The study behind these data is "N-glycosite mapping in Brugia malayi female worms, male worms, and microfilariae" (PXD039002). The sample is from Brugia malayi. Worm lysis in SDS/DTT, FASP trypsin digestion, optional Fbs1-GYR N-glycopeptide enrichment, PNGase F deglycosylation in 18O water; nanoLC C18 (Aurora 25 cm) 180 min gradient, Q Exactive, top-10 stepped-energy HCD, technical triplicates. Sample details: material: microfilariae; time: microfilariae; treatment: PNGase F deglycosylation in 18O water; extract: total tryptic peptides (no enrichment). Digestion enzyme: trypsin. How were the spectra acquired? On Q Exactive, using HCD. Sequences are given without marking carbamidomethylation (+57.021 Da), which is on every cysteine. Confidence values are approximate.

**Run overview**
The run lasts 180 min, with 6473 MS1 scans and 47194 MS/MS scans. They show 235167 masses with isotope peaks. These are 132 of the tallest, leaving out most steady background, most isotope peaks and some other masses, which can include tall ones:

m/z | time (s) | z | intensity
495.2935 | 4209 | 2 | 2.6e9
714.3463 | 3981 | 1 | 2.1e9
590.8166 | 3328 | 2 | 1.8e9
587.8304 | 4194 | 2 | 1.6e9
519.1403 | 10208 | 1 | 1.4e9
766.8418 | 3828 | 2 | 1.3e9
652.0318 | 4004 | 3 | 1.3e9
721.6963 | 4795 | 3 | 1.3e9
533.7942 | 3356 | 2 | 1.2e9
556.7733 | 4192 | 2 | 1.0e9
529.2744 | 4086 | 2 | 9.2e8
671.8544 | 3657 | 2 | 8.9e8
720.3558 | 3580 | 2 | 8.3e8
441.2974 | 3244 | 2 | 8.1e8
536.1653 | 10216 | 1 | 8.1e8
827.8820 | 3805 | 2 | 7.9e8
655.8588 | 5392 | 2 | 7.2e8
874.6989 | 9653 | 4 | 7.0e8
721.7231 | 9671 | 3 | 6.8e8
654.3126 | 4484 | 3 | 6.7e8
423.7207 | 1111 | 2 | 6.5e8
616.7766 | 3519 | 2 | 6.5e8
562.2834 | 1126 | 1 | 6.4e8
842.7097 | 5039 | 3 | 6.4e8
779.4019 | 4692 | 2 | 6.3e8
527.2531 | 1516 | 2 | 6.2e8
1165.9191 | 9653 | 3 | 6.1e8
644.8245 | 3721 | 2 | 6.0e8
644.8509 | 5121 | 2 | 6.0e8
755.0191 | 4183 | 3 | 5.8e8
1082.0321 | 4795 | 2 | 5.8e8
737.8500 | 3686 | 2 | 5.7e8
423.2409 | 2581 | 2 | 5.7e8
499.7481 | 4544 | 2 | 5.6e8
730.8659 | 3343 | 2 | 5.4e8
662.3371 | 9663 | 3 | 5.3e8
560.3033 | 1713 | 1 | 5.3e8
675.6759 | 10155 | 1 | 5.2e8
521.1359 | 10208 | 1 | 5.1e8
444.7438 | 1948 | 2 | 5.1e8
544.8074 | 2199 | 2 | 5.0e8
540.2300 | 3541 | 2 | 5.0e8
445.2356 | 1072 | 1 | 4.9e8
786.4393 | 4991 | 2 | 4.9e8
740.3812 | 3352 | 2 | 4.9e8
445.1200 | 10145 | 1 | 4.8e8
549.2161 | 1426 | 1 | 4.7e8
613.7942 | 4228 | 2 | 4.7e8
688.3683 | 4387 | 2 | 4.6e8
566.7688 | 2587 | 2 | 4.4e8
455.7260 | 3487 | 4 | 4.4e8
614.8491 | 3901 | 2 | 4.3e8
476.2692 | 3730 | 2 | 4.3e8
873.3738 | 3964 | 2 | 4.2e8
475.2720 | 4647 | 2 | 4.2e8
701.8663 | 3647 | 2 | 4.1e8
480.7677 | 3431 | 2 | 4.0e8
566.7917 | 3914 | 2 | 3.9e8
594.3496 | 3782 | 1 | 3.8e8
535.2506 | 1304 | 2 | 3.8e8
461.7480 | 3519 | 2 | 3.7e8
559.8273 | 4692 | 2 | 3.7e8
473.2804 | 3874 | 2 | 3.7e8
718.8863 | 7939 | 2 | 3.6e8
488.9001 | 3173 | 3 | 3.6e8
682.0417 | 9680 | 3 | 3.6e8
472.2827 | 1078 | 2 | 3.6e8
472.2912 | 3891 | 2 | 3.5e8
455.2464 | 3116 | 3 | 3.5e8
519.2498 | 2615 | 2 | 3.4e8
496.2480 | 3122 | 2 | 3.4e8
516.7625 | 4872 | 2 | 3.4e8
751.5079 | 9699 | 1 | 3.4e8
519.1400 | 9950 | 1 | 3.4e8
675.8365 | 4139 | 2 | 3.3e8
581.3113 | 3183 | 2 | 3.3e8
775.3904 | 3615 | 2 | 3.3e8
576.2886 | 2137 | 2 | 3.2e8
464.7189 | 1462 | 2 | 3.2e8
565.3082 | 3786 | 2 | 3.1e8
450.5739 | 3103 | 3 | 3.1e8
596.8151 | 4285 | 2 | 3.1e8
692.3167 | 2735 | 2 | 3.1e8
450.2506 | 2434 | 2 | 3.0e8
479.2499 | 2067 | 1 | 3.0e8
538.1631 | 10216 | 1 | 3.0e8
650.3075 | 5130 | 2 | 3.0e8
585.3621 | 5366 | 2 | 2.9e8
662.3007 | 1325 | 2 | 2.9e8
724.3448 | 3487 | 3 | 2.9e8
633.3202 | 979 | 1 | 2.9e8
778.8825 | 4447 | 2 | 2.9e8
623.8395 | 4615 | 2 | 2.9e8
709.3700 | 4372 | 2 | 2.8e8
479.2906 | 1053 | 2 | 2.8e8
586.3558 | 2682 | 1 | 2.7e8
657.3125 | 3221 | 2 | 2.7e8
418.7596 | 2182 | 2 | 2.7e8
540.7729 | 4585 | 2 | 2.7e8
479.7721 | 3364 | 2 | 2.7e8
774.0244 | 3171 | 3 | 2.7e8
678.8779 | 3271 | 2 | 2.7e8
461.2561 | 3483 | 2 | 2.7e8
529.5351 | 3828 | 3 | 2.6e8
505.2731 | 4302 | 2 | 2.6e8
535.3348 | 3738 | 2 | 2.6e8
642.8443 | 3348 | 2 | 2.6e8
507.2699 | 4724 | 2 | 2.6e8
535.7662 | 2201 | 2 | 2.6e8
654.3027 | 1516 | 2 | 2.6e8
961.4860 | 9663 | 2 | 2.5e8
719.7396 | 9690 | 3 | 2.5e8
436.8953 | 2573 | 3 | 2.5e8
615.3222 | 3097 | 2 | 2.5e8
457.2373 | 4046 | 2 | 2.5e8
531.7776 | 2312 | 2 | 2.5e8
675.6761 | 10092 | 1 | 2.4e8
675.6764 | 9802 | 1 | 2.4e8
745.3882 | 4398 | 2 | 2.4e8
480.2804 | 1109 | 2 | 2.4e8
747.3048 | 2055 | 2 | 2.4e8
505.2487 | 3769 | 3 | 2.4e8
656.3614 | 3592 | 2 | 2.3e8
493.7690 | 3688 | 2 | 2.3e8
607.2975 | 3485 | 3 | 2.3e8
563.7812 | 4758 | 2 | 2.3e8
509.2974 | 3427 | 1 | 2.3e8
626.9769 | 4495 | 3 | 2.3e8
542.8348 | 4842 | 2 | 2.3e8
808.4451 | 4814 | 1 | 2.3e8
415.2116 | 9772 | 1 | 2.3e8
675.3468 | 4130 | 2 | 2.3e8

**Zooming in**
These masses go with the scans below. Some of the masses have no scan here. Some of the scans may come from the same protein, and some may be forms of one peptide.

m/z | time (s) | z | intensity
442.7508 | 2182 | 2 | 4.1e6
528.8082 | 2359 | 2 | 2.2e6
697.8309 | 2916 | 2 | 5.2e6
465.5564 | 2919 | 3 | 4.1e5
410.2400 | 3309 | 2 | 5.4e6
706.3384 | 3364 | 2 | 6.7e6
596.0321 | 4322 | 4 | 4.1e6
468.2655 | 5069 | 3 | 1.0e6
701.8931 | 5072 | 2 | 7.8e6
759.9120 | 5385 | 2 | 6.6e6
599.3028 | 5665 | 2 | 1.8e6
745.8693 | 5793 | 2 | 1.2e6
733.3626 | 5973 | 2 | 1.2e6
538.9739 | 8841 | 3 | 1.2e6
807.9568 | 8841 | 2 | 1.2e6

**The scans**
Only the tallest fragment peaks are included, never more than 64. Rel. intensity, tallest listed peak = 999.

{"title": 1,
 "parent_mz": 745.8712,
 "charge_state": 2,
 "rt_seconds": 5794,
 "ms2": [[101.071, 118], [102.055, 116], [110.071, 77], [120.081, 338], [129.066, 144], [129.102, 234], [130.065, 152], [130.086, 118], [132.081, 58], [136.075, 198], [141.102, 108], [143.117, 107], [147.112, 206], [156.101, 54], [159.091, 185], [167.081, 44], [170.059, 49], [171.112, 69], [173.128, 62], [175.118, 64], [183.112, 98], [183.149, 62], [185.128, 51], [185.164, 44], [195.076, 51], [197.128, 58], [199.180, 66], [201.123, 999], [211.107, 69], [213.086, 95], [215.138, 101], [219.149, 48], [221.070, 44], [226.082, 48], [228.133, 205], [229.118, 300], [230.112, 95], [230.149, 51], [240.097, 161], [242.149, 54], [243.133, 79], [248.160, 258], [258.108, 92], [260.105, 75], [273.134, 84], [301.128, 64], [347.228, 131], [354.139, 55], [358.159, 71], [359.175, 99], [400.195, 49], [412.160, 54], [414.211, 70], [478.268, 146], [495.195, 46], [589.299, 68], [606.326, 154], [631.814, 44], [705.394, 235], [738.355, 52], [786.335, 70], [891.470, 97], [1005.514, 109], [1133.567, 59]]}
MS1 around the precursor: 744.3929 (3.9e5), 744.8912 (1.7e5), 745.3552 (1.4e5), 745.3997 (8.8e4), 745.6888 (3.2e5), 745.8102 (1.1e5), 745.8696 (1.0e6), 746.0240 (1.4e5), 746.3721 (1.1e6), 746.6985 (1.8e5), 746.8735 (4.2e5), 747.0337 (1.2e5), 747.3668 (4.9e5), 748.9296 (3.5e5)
Annotated peaks: 101.071 imm. Q, 102.055 imm. E, 129.102 y1-H2O, 130.086 y1-NH3, 147.112 y1, 159.091 imm. W, 201.123 a2, 211.107 b2-H2O, 215.138 internal-LE-CO, 228.133 internal-VQ, 229.118 b2, 230.112 internal-EQ-CO, 230.149 y2-H2O, 240.097 internal-EQ-H2O, 243.133 internal-LE, 248.160 y2, 258.108 internal-EQ, 260.105 internal-QM, 273.134 internal-NW-CO, 301.128 internal-NW, 347.228 y3, 358.159 b3, 359.175 internal-VQM, 400.195 internal-NWV, 414.211 internal-WVQ, 478.268 y4, 589.299 y5-NH3, 606.326 y5, 631.814 y10²⁺, 705.394 y6, 786.335 b6, 891.470 y7, 1005.514 y8, 1133.567 y9
ID: DLEQNWVQMVTK
Chance of being right: 99%
Next best: n/a
Protein: Pre-mRNA-splicing factor SPF27 (bma-bcas-2, A0A0H5S9S7)

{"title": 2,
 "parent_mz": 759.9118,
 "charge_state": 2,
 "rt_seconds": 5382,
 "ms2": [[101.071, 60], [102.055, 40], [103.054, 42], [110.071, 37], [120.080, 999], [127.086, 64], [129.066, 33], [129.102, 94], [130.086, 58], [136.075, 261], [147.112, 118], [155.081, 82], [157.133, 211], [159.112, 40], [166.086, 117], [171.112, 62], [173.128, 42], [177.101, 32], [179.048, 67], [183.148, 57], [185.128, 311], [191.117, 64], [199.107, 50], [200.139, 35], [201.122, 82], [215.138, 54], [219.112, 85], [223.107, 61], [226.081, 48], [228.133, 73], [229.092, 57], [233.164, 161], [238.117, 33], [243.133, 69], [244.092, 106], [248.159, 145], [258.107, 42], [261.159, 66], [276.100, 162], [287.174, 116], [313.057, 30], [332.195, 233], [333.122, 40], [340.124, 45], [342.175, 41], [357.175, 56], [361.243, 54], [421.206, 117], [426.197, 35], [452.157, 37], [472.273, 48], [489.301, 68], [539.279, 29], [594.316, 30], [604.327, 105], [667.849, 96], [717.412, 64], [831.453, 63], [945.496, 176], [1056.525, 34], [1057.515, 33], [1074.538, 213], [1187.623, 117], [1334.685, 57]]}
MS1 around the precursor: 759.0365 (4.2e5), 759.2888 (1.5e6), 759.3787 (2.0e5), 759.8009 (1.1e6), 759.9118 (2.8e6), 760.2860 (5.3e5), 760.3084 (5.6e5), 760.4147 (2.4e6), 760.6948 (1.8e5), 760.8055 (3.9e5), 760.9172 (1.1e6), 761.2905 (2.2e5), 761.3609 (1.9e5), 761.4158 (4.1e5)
Annotated peaks: 101.071 imm. Q, 102.055 imm. E, 120.080 imm. F, 129.102 y1-H2O, 130.086 y1-NH3, 147.112 y1, 157.133 a2, 185.128 b2, 191.117 internal-AF-CO, 200.139 internal-NL-CO, 215.138 internal-LT, 219.112 internal-AF, 226.081 internal-EN-H2O, 228.133 internal-NL, 229.092 internal-NN, 233.164 internal-FL-CO, 243.133 internal-LE, 244.092 internal-EN, 248.159 y2, 261.159 internal-FL, 332.195 b3, 342.175 internal-NNL, 357.175 internal-LEN, 361.243 y3, 472.273 y4-NH3, 489.301 y4, 594.316 y10²⁺, 604.327 y5, 667.849 y11²⁺, 717.412 y6, 831.453 y7, 945.496 y8, 1056.525 y9-H2O, 1057.515 y9-NH3, 1074.538 y9, 1187.623 y10, 1334.685 y11
ID: IAFLENNLDQLTK
Chance of being right: 99%
Next best: n/a
Protein: Kinesin-like protein (Bma-unc-116, A0A0H5S9P3)

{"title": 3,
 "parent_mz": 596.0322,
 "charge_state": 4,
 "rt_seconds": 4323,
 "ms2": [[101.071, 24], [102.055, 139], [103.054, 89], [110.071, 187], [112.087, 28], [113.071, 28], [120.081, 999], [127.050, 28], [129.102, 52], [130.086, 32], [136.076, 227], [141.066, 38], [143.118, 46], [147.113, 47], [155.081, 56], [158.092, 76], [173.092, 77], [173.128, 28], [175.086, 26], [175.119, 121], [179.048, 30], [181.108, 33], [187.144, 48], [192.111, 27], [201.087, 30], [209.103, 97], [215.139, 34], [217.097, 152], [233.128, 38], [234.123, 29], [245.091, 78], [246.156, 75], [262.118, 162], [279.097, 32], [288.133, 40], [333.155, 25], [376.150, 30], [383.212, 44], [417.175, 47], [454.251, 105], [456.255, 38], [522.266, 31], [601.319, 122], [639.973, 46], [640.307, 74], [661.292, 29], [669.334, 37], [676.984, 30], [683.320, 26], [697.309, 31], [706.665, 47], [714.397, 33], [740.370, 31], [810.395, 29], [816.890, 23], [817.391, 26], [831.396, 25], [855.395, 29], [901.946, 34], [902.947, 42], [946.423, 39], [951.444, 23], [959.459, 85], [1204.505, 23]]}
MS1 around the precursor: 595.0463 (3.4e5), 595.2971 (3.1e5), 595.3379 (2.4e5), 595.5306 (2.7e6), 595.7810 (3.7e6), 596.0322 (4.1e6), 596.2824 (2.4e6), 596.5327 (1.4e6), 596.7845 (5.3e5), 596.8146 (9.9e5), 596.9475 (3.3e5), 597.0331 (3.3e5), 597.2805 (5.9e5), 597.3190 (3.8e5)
Annotated peaks: 102.055 imm. E, 110.071 imm. H, 112.087 imm. R-NH3, 120.081 imm. F, 136.076 imm. Y, 158.092 y1-NH3, 173.092 internal-AE-CO, 175.119 y1, 181.108 internal-AH-CO, 192.111 y3²⁺, 201.087 internal-AE, 209.103 internal-AH, 234.123 a2, 245.091 b2-NH3, 246.156 y2, 262.118 b2, 279.097 internal-YD, 333.155 b3, 376.150 internal-PYD, 383.212 y3, 454.251 y4, 456.255 internal-GIER, 601.319 y5, 639.973 y16³⁺, 640.307 y16³⁺ iso1, 706.665 y18³⁺, 714.397 y6, 816.890 y13²⁺, 817.391 y13²⁺ iso1, 901.946 y15²⁺, 959.459 y16²⁺
ID: FNAEN[Deamidated]GIERPYDEELFAHAR at M+2
Chance of being right: 90%
Next best: n/a
Protein: Kinesin-like protein (Bma-unc-116, A0A0H5S9P3)

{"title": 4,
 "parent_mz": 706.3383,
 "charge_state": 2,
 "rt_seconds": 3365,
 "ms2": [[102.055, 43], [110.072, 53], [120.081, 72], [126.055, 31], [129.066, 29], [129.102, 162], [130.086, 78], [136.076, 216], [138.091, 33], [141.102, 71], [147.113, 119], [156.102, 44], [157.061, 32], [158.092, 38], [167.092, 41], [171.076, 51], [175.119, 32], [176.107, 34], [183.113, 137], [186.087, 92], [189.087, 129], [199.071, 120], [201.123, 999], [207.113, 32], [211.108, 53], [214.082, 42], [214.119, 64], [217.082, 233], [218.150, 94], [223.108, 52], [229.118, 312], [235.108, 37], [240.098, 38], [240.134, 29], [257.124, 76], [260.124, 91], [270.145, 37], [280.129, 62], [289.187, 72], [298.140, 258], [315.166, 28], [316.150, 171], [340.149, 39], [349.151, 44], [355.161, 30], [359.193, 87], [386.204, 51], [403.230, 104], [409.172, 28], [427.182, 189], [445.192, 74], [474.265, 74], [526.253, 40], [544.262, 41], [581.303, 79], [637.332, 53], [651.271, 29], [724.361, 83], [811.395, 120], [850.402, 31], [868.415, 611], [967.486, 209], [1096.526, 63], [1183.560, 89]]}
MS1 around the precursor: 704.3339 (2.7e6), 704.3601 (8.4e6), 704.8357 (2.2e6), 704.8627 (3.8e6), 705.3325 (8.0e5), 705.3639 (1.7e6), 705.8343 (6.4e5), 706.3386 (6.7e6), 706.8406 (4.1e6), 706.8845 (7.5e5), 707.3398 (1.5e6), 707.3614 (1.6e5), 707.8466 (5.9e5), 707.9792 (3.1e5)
Annotated peaks: 102.055 imm. E, 129.102 y1-H2O, 130.086 y1-NH3, 136.076 imm. Y, 147.113 y1, 158.092 internal-AN-CO, 186.087 internal-AN, 189.087 internal-SE-CO, 199.071 internal-SE-H2O, 201.123 a2, 207.113 internal-YA-CO, 211.108 b2-H2O, 217.082 internal-SE, 218.150 y2, 229.118 b2, 235.108 internal-YA, 257.124 internal-ANA, 289.187 y3, 298.140 b3-H2O, 316.150 b3, 349.151 internal-YAN, 386.204 y4-NH3, 403.230 y4, 409.172 internal-SSYA, 427.182 b4-H2O, 445.192 b4, 474.265 y5, 526.253 b5-H2O, 544.262 b5, 637.332 y6, 724.361 y7, 811.395 y8, 850.402 y9-H2O, 868.415 y9, 967.486 y10, 1096.526 y11, 1183.560 y12
ID: DLSEVGSSYANAAK
Chance of being right: 99%
Next best: n/a
Protein: Kinesin-like protein (Bma-unc-116, A0A0H5S9P3)

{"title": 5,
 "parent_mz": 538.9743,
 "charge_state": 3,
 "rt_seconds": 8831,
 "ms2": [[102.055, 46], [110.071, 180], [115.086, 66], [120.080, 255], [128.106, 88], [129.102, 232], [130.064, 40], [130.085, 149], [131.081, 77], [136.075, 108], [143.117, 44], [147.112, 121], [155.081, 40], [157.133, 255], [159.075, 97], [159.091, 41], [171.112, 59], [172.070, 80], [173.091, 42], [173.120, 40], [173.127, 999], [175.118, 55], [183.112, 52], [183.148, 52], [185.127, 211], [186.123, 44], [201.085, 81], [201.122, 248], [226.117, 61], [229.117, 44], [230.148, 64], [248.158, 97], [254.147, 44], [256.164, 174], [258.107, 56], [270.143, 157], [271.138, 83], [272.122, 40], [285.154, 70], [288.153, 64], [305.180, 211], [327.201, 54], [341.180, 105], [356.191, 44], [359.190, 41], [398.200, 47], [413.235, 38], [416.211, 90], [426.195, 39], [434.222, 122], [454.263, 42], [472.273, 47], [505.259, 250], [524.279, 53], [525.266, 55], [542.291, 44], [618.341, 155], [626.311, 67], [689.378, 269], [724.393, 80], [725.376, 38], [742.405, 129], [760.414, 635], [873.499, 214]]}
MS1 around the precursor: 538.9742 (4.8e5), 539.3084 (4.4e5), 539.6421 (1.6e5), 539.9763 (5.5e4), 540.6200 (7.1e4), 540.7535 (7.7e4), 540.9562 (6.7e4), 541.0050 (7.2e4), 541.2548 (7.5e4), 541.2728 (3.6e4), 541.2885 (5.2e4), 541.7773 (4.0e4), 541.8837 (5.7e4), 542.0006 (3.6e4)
Annotated peaks: 102.055 imm. E, 129.102 y1-H2O, 130.085 y1-NH3, 131.081 internal-SA-CO, 143.117 internal-LG-CO, 147.112 y1, 157.133 internal-AL-CO, 159.075 internal-SA, 171.112 internal-LG, 172.070 internal-GN, 173.091 internal-AE-CO, 173.127 a2, 183.112 b2-H2O, 185.127 internal-AL, 201.085 internal-AE, 201.122 b2, 230.148 y2-H2O, 248.158 y2, 256.164 internal-IAA, 258.107 internal-AEG, 270.143 b3-H2O, 271.138 internal-GNV, 285.154 internal-LGN, 288.153 b3, 305.180 y3, 327.201 internal-NVI, 341.180 b4-H2O, 356.191 internal-ALGN, 359.190 b4, 416.211 y4-H2O, 434.222 y4, 454.263 b5-H2O, 472.273 b5, 505.259 y5, 618.341 y6, 626.311 b7-NH3, 689.378 y7, 724.393 b8-H2O, 725.376 b8-NH3, 742.405 b8, 760.414 y8, 873.499 y9
ID: SLSALGNVIAALAEGTK
Chance of being right: 99%
Next best: n/a
Protein: Kinesin-like protein (Bma-unc-116, A0A0H5S9P3)

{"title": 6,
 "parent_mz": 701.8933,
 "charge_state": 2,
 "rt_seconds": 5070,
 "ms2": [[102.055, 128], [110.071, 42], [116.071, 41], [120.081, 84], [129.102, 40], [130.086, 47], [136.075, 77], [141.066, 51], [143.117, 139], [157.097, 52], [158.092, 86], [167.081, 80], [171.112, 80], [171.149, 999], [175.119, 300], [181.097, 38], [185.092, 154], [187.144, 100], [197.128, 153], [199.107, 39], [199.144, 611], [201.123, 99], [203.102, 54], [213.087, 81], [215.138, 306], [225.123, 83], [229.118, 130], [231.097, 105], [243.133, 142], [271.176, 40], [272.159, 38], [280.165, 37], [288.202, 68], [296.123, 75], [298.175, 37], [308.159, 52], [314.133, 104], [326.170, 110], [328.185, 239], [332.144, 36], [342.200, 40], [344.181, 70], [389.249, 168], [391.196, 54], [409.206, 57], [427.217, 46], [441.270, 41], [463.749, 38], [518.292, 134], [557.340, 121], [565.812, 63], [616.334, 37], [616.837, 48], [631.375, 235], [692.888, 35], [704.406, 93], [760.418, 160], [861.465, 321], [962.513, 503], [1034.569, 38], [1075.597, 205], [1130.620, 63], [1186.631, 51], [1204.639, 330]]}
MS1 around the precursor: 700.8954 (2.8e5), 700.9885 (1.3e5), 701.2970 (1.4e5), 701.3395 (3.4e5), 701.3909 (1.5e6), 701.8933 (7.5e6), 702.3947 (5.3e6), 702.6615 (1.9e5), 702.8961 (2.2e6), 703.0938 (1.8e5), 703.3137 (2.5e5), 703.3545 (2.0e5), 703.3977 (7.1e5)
Annotated peaks: 102.055 imm. E, 158.092 y1-NH3, 171.149 a2, 175.119 y1, 185.092 internal-TT-H2O, 187.144 internal-LT-CO, 197.128 internal-LT-H2O, 199.144 b2, 201.123 internal-VE-CO, 203.102 internal-TT, 213.087 internal-TE-H2O, 215.138 internal-LT, 225.123 internal-EL-H2O, 229.118 internal-VE, 231.097 internal-TE, 243.133 internal-EL, 271.176 y2-NH3, 288.202 y2, 314.133 internal-TTE-H2O, 326.170 internal-ELT-H2O, 328.185 b3, 332.144 internal-TTE, 342.200 internal-VEL, 344.181 internal-ELT, 389.249 y3, 441.270 b4, 518.292 y4, 631.375 y5, 692.888 p-H2O²⁺, 760.418 y6, 861.465 y7, 962.513 y8, 1075.597 y9, 1186.631 y10-H2O, 1204.639 y10
ID: VVELTTELETLR
Chance of being right: 99%
Next best: n/a
Protein: Kinesin-like protein (Bma-unc-116, A0A0H5S9P3)

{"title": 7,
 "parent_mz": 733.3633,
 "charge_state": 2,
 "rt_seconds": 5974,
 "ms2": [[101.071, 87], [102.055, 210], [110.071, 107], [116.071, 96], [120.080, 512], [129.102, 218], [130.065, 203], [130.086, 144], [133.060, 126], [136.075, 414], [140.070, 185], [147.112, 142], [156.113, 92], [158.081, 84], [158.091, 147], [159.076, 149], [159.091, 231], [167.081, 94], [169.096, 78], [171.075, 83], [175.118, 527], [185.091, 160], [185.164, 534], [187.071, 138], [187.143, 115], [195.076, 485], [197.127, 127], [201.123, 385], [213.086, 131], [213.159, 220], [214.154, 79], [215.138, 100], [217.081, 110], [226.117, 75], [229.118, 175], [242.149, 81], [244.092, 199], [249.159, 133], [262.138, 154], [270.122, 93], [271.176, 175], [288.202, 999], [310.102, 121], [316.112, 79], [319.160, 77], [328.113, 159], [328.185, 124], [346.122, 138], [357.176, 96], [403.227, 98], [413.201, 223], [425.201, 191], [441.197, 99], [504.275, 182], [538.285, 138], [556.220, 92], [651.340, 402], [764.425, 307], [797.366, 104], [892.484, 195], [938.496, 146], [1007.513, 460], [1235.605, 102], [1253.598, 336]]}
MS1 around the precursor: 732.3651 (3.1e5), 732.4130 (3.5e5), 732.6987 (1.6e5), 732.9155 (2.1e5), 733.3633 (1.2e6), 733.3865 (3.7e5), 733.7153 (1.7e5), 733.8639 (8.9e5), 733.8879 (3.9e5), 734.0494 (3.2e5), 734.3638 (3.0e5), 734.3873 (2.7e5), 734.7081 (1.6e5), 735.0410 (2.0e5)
Annotated peaks: 101.071 imm. Q, 102.055 a1, 120.080 imm. F, 158.091 y1-NH3, 175.118 y1, 201.123 internal-DI-CO, 213.086 b2-H2O, 214.154 internal-QL-CO, 217.081 internal-TD, 229.118 internal-DI, 242.149 internal-QL, 244.092 internal-DQ, 271.176 y2-NH3, 288.202 y2, 328.113 b3-H2O, 346.122 b3, 357.176 internal-IDQ, 403.227 y3, 441.197 b4-H2O, 504.275 y4, 556.220 b5-H2O, 651.340 y5, 764.425 y6, 797.366 b7-H2O, 892.484 y7, 1007.513 y8
ID: ETDIDQLFTDIR
Chance of being right: 99%
Next best: n/a
Protein: Potassium channel domain-containing protein (Bma-twk-46, A0A4E9FSH1)

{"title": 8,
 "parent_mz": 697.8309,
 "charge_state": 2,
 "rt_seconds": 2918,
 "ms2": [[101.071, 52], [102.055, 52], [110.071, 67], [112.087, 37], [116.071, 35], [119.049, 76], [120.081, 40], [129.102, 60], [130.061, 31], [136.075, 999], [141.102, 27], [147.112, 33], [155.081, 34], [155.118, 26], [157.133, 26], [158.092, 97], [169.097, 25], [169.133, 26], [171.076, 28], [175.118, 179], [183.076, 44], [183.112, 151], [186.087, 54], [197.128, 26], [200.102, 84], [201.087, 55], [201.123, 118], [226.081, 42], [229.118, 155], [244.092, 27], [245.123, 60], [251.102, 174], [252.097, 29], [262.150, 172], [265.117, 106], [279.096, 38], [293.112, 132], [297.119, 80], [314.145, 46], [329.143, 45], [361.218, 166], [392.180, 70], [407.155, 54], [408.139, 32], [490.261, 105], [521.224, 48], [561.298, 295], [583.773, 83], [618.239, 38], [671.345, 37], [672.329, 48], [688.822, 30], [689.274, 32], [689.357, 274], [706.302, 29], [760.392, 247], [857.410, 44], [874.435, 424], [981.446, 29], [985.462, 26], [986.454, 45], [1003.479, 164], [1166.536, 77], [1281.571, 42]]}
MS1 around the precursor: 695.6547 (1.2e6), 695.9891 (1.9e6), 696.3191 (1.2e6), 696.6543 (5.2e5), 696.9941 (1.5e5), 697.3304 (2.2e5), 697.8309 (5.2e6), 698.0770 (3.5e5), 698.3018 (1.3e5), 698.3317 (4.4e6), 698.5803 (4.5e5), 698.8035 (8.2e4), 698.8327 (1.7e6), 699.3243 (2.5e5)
Annotated peaks: 101.071 imm. Q, 102.055 imm. E, 112.087 imm. R-NH3, 136.075 imm. Y, 158.092 y1-NH3, 175.118 y1, 183.076 internal-AE-H2O, 186.087 internal-NA, 200.102 internal-AQ, 201.087 internal-AE, 201.123 a2, 226.081 internal-EN-H2O, 229.118 b2, 244.092 internal-EN, 245.123 y2-NH3, 251.102 internal-DY-CO, 262.150 y2, 265.117 internal-YE-CO, 279.096 internal-DY, 293.112 internal-YE, 314.145 internal-NAQ, 329.143 internal-QAE, 361.218 y3, 392.180 b3, 407.155 internal-YEN, 408.139 internal-DYE, 490.261 y4, 521.224 b4, 561.298 y5, 583.773 y10²⁺, 618.239 b5-NH3, 671.345 y6-H2O, 672.329 y6-NH3, 688.822 p-H2O²⁺, 689.274 b6-NH3, 689.357 y6, 706.302 b6, 760.392 y7, 857.410 y8-NH3, 874.435 y8, 985.462 y9-H2O, 986.454 y9-NH3, 1003.479 y9, 1166.536 y10, 1281.571 y11
ID: LDYENAQAEVSR
Chance of being right: 99%
Next best: n/a
Protein: Kinesin-like protein (Bma-unc-116, A0A0H5S9P3)

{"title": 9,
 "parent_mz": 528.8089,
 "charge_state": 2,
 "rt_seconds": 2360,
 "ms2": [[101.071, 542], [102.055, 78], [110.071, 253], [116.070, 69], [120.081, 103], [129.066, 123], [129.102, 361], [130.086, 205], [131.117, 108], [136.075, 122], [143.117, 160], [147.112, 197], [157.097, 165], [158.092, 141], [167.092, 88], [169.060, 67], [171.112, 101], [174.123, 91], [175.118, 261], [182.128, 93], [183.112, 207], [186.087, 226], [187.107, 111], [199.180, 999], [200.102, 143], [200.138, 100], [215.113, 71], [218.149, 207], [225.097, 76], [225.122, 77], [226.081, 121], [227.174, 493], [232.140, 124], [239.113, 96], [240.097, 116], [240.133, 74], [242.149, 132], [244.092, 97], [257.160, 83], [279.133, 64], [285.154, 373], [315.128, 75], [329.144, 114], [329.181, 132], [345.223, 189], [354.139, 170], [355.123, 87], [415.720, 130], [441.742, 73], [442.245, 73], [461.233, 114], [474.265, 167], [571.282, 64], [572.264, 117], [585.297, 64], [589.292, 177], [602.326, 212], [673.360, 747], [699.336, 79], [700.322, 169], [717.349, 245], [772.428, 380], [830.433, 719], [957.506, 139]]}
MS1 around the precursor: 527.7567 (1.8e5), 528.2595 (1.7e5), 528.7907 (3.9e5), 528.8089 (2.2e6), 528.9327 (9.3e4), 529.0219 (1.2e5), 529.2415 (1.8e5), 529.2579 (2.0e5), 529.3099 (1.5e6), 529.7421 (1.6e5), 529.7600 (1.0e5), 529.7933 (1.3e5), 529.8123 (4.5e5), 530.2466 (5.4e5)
Annotated peaks: 101.071 imm. Q, 102.055 imm. E, 129.102 y1-H2O, 130.086 y1-NH3, 147.112 y1, 199.180 a2, 200.138 y2-H2O, 218.149 y2, 227.174 b2, 315.128 internal-NEA, 329.181 y3-H2O, 415.720 y7²⁺, 461.233 y4, 571.282 y5-H2O, 572.264 y5-NH3, 589.292 y5, 699.336 y6-H2O, 700.322 y6-NH3, 717.349 y6, 830.433 y7
ID: LLLQQNEAK
Chance of being right: 90%
Next best: n/a
Protein: Kinesin-like protein (Bma-unc-116, A0A0H5S9P3)
Probable second peptide in the scan: VGQVAQELGR [z=2] - 157.097 b2, 175.118 y1, 232.140 y2, 285.154 b3, 345.223 y3, 474.265 y4, 602.326 y5, 673.360 y6, 772.428 y7, 957.506 y9

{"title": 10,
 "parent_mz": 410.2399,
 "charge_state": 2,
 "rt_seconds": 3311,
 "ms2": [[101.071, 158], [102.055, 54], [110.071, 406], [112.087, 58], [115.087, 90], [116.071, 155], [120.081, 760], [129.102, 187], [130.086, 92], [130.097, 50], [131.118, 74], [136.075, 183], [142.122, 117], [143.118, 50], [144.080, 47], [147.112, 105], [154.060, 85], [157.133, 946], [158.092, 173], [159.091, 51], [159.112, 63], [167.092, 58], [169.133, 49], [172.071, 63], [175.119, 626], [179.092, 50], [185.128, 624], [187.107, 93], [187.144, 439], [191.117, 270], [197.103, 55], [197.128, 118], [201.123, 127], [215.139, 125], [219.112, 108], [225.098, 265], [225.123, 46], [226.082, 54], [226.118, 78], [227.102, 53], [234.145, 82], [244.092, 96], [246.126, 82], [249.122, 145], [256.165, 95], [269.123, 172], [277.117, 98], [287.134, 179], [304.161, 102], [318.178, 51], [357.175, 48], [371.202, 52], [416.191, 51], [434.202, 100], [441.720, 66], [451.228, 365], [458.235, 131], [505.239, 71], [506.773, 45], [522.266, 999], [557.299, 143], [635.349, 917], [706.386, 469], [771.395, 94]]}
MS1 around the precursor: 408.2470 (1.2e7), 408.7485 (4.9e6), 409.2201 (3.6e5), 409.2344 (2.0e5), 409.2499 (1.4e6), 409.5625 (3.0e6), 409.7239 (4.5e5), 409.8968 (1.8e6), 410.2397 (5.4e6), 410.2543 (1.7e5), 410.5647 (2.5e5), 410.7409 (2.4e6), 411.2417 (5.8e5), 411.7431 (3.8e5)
Annotated peaks: -
ID: no confident match

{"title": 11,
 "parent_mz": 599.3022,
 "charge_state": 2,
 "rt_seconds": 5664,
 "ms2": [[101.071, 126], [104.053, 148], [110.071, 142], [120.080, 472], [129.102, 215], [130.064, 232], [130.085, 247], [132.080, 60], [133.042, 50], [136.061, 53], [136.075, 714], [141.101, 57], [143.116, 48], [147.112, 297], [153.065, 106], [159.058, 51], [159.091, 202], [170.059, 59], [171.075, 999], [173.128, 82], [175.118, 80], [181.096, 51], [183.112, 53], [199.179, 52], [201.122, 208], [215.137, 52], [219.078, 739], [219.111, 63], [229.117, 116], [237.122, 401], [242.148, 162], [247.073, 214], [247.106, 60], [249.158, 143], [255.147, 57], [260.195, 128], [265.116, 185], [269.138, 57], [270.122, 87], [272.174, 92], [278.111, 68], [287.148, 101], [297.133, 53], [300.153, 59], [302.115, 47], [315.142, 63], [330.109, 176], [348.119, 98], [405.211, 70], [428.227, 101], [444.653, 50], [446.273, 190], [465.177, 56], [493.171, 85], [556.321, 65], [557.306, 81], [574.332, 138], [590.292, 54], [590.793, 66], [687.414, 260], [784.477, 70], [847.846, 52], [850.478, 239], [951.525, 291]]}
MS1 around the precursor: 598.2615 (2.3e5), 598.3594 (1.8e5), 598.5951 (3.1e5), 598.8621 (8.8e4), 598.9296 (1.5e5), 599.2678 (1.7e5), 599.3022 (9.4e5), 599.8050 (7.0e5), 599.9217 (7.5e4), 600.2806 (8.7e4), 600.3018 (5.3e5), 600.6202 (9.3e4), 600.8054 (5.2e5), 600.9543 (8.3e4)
Annotated peaks: 101.071 imm. Q, 104.053 imm. M, 129.102 y1-H2O, 130.085 y1-NH3, 136.075 imm. Y, 147.112 y1, 159.091 imm. W, 219.078 a2, 237.122 internal-TY-CO, 242.148 internal-IQ, 247.073 b2, 247.106 internal-TY-H2O, 260.195 y2, 265.116 internal-TY, 287.148 internal-QW-CO, 315.142 internal-QW, 330.109 b3-H2O, 348.119 b3, 405.211 internal-YIQ, 428.227 internal-IQW, 446.273 y3, 493.171 b4-H2O, 556.321 y4-H2O, 557.306 y4-NH3, 574.332 y4, 590.292 p-H2O²⁺, 590.793 p-H2O²⁺ iso1, 687.414 y5, 850.478 y6, 951.525 y7
ID: DMTYIQWLK
Chance of being right: 99%
Next best: n/a
Protein: Bm6294 (Bm6294, A0A0H5S8E5)

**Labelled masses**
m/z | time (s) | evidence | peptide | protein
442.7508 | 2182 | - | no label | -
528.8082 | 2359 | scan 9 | LLLQQNEAK | Bma-unc-116
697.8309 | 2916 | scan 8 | LDYENAQAEVSR | Bma-unc-116
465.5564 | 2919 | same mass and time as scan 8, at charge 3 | LDYENAQAEVSR | Bma-unc-116
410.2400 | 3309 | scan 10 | no label | -
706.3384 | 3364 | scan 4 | DLSEVGSSYANAAK | Bma-unc-116
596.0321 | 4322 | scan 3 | FNAEN[Deamidated]GIERPYDEELFAHAR at M+2 | Bma-unc-116
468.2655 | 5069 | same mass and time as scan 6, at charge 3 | VVELTTELETLR | Bma-unc-116
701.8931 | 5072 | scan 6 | VVELTTELETLR | Bma-unc-116
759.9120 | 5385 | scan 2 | IAFLENNLDQLTK | Bma-unc-116
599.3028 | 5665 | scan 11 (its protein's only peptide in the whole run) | DMTYIQWLK | Bm6294 (A0A0H5S8E5) (rests on one peptide)
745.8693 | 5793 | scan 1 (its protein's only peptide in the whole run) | DLEQNWVQMVTK | bma-bcas-2 (rests on one peptide)
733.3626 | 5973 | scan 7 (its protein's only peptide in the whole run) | ETDIDQLFTDIR | Bma-twk-46 (rests on one peptide)
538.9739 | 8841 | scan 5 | SLSALGNVIAALAEGTK | Bma-unc-116
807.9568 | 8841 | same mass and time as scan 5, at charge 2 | SLSALGNVIAALAEGTK | Bma-unc-116

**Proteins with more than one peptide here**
- Scans 2, 3, 4, 5, 6, 8 and 9: 7 peptides of Kinesin-like protein (Bma-unc-116, A0A0H5S9P3). These scans cover residues 263-279, 489-500, 554-565, 585-618, 661-669 and 839-851 of its 971 residues.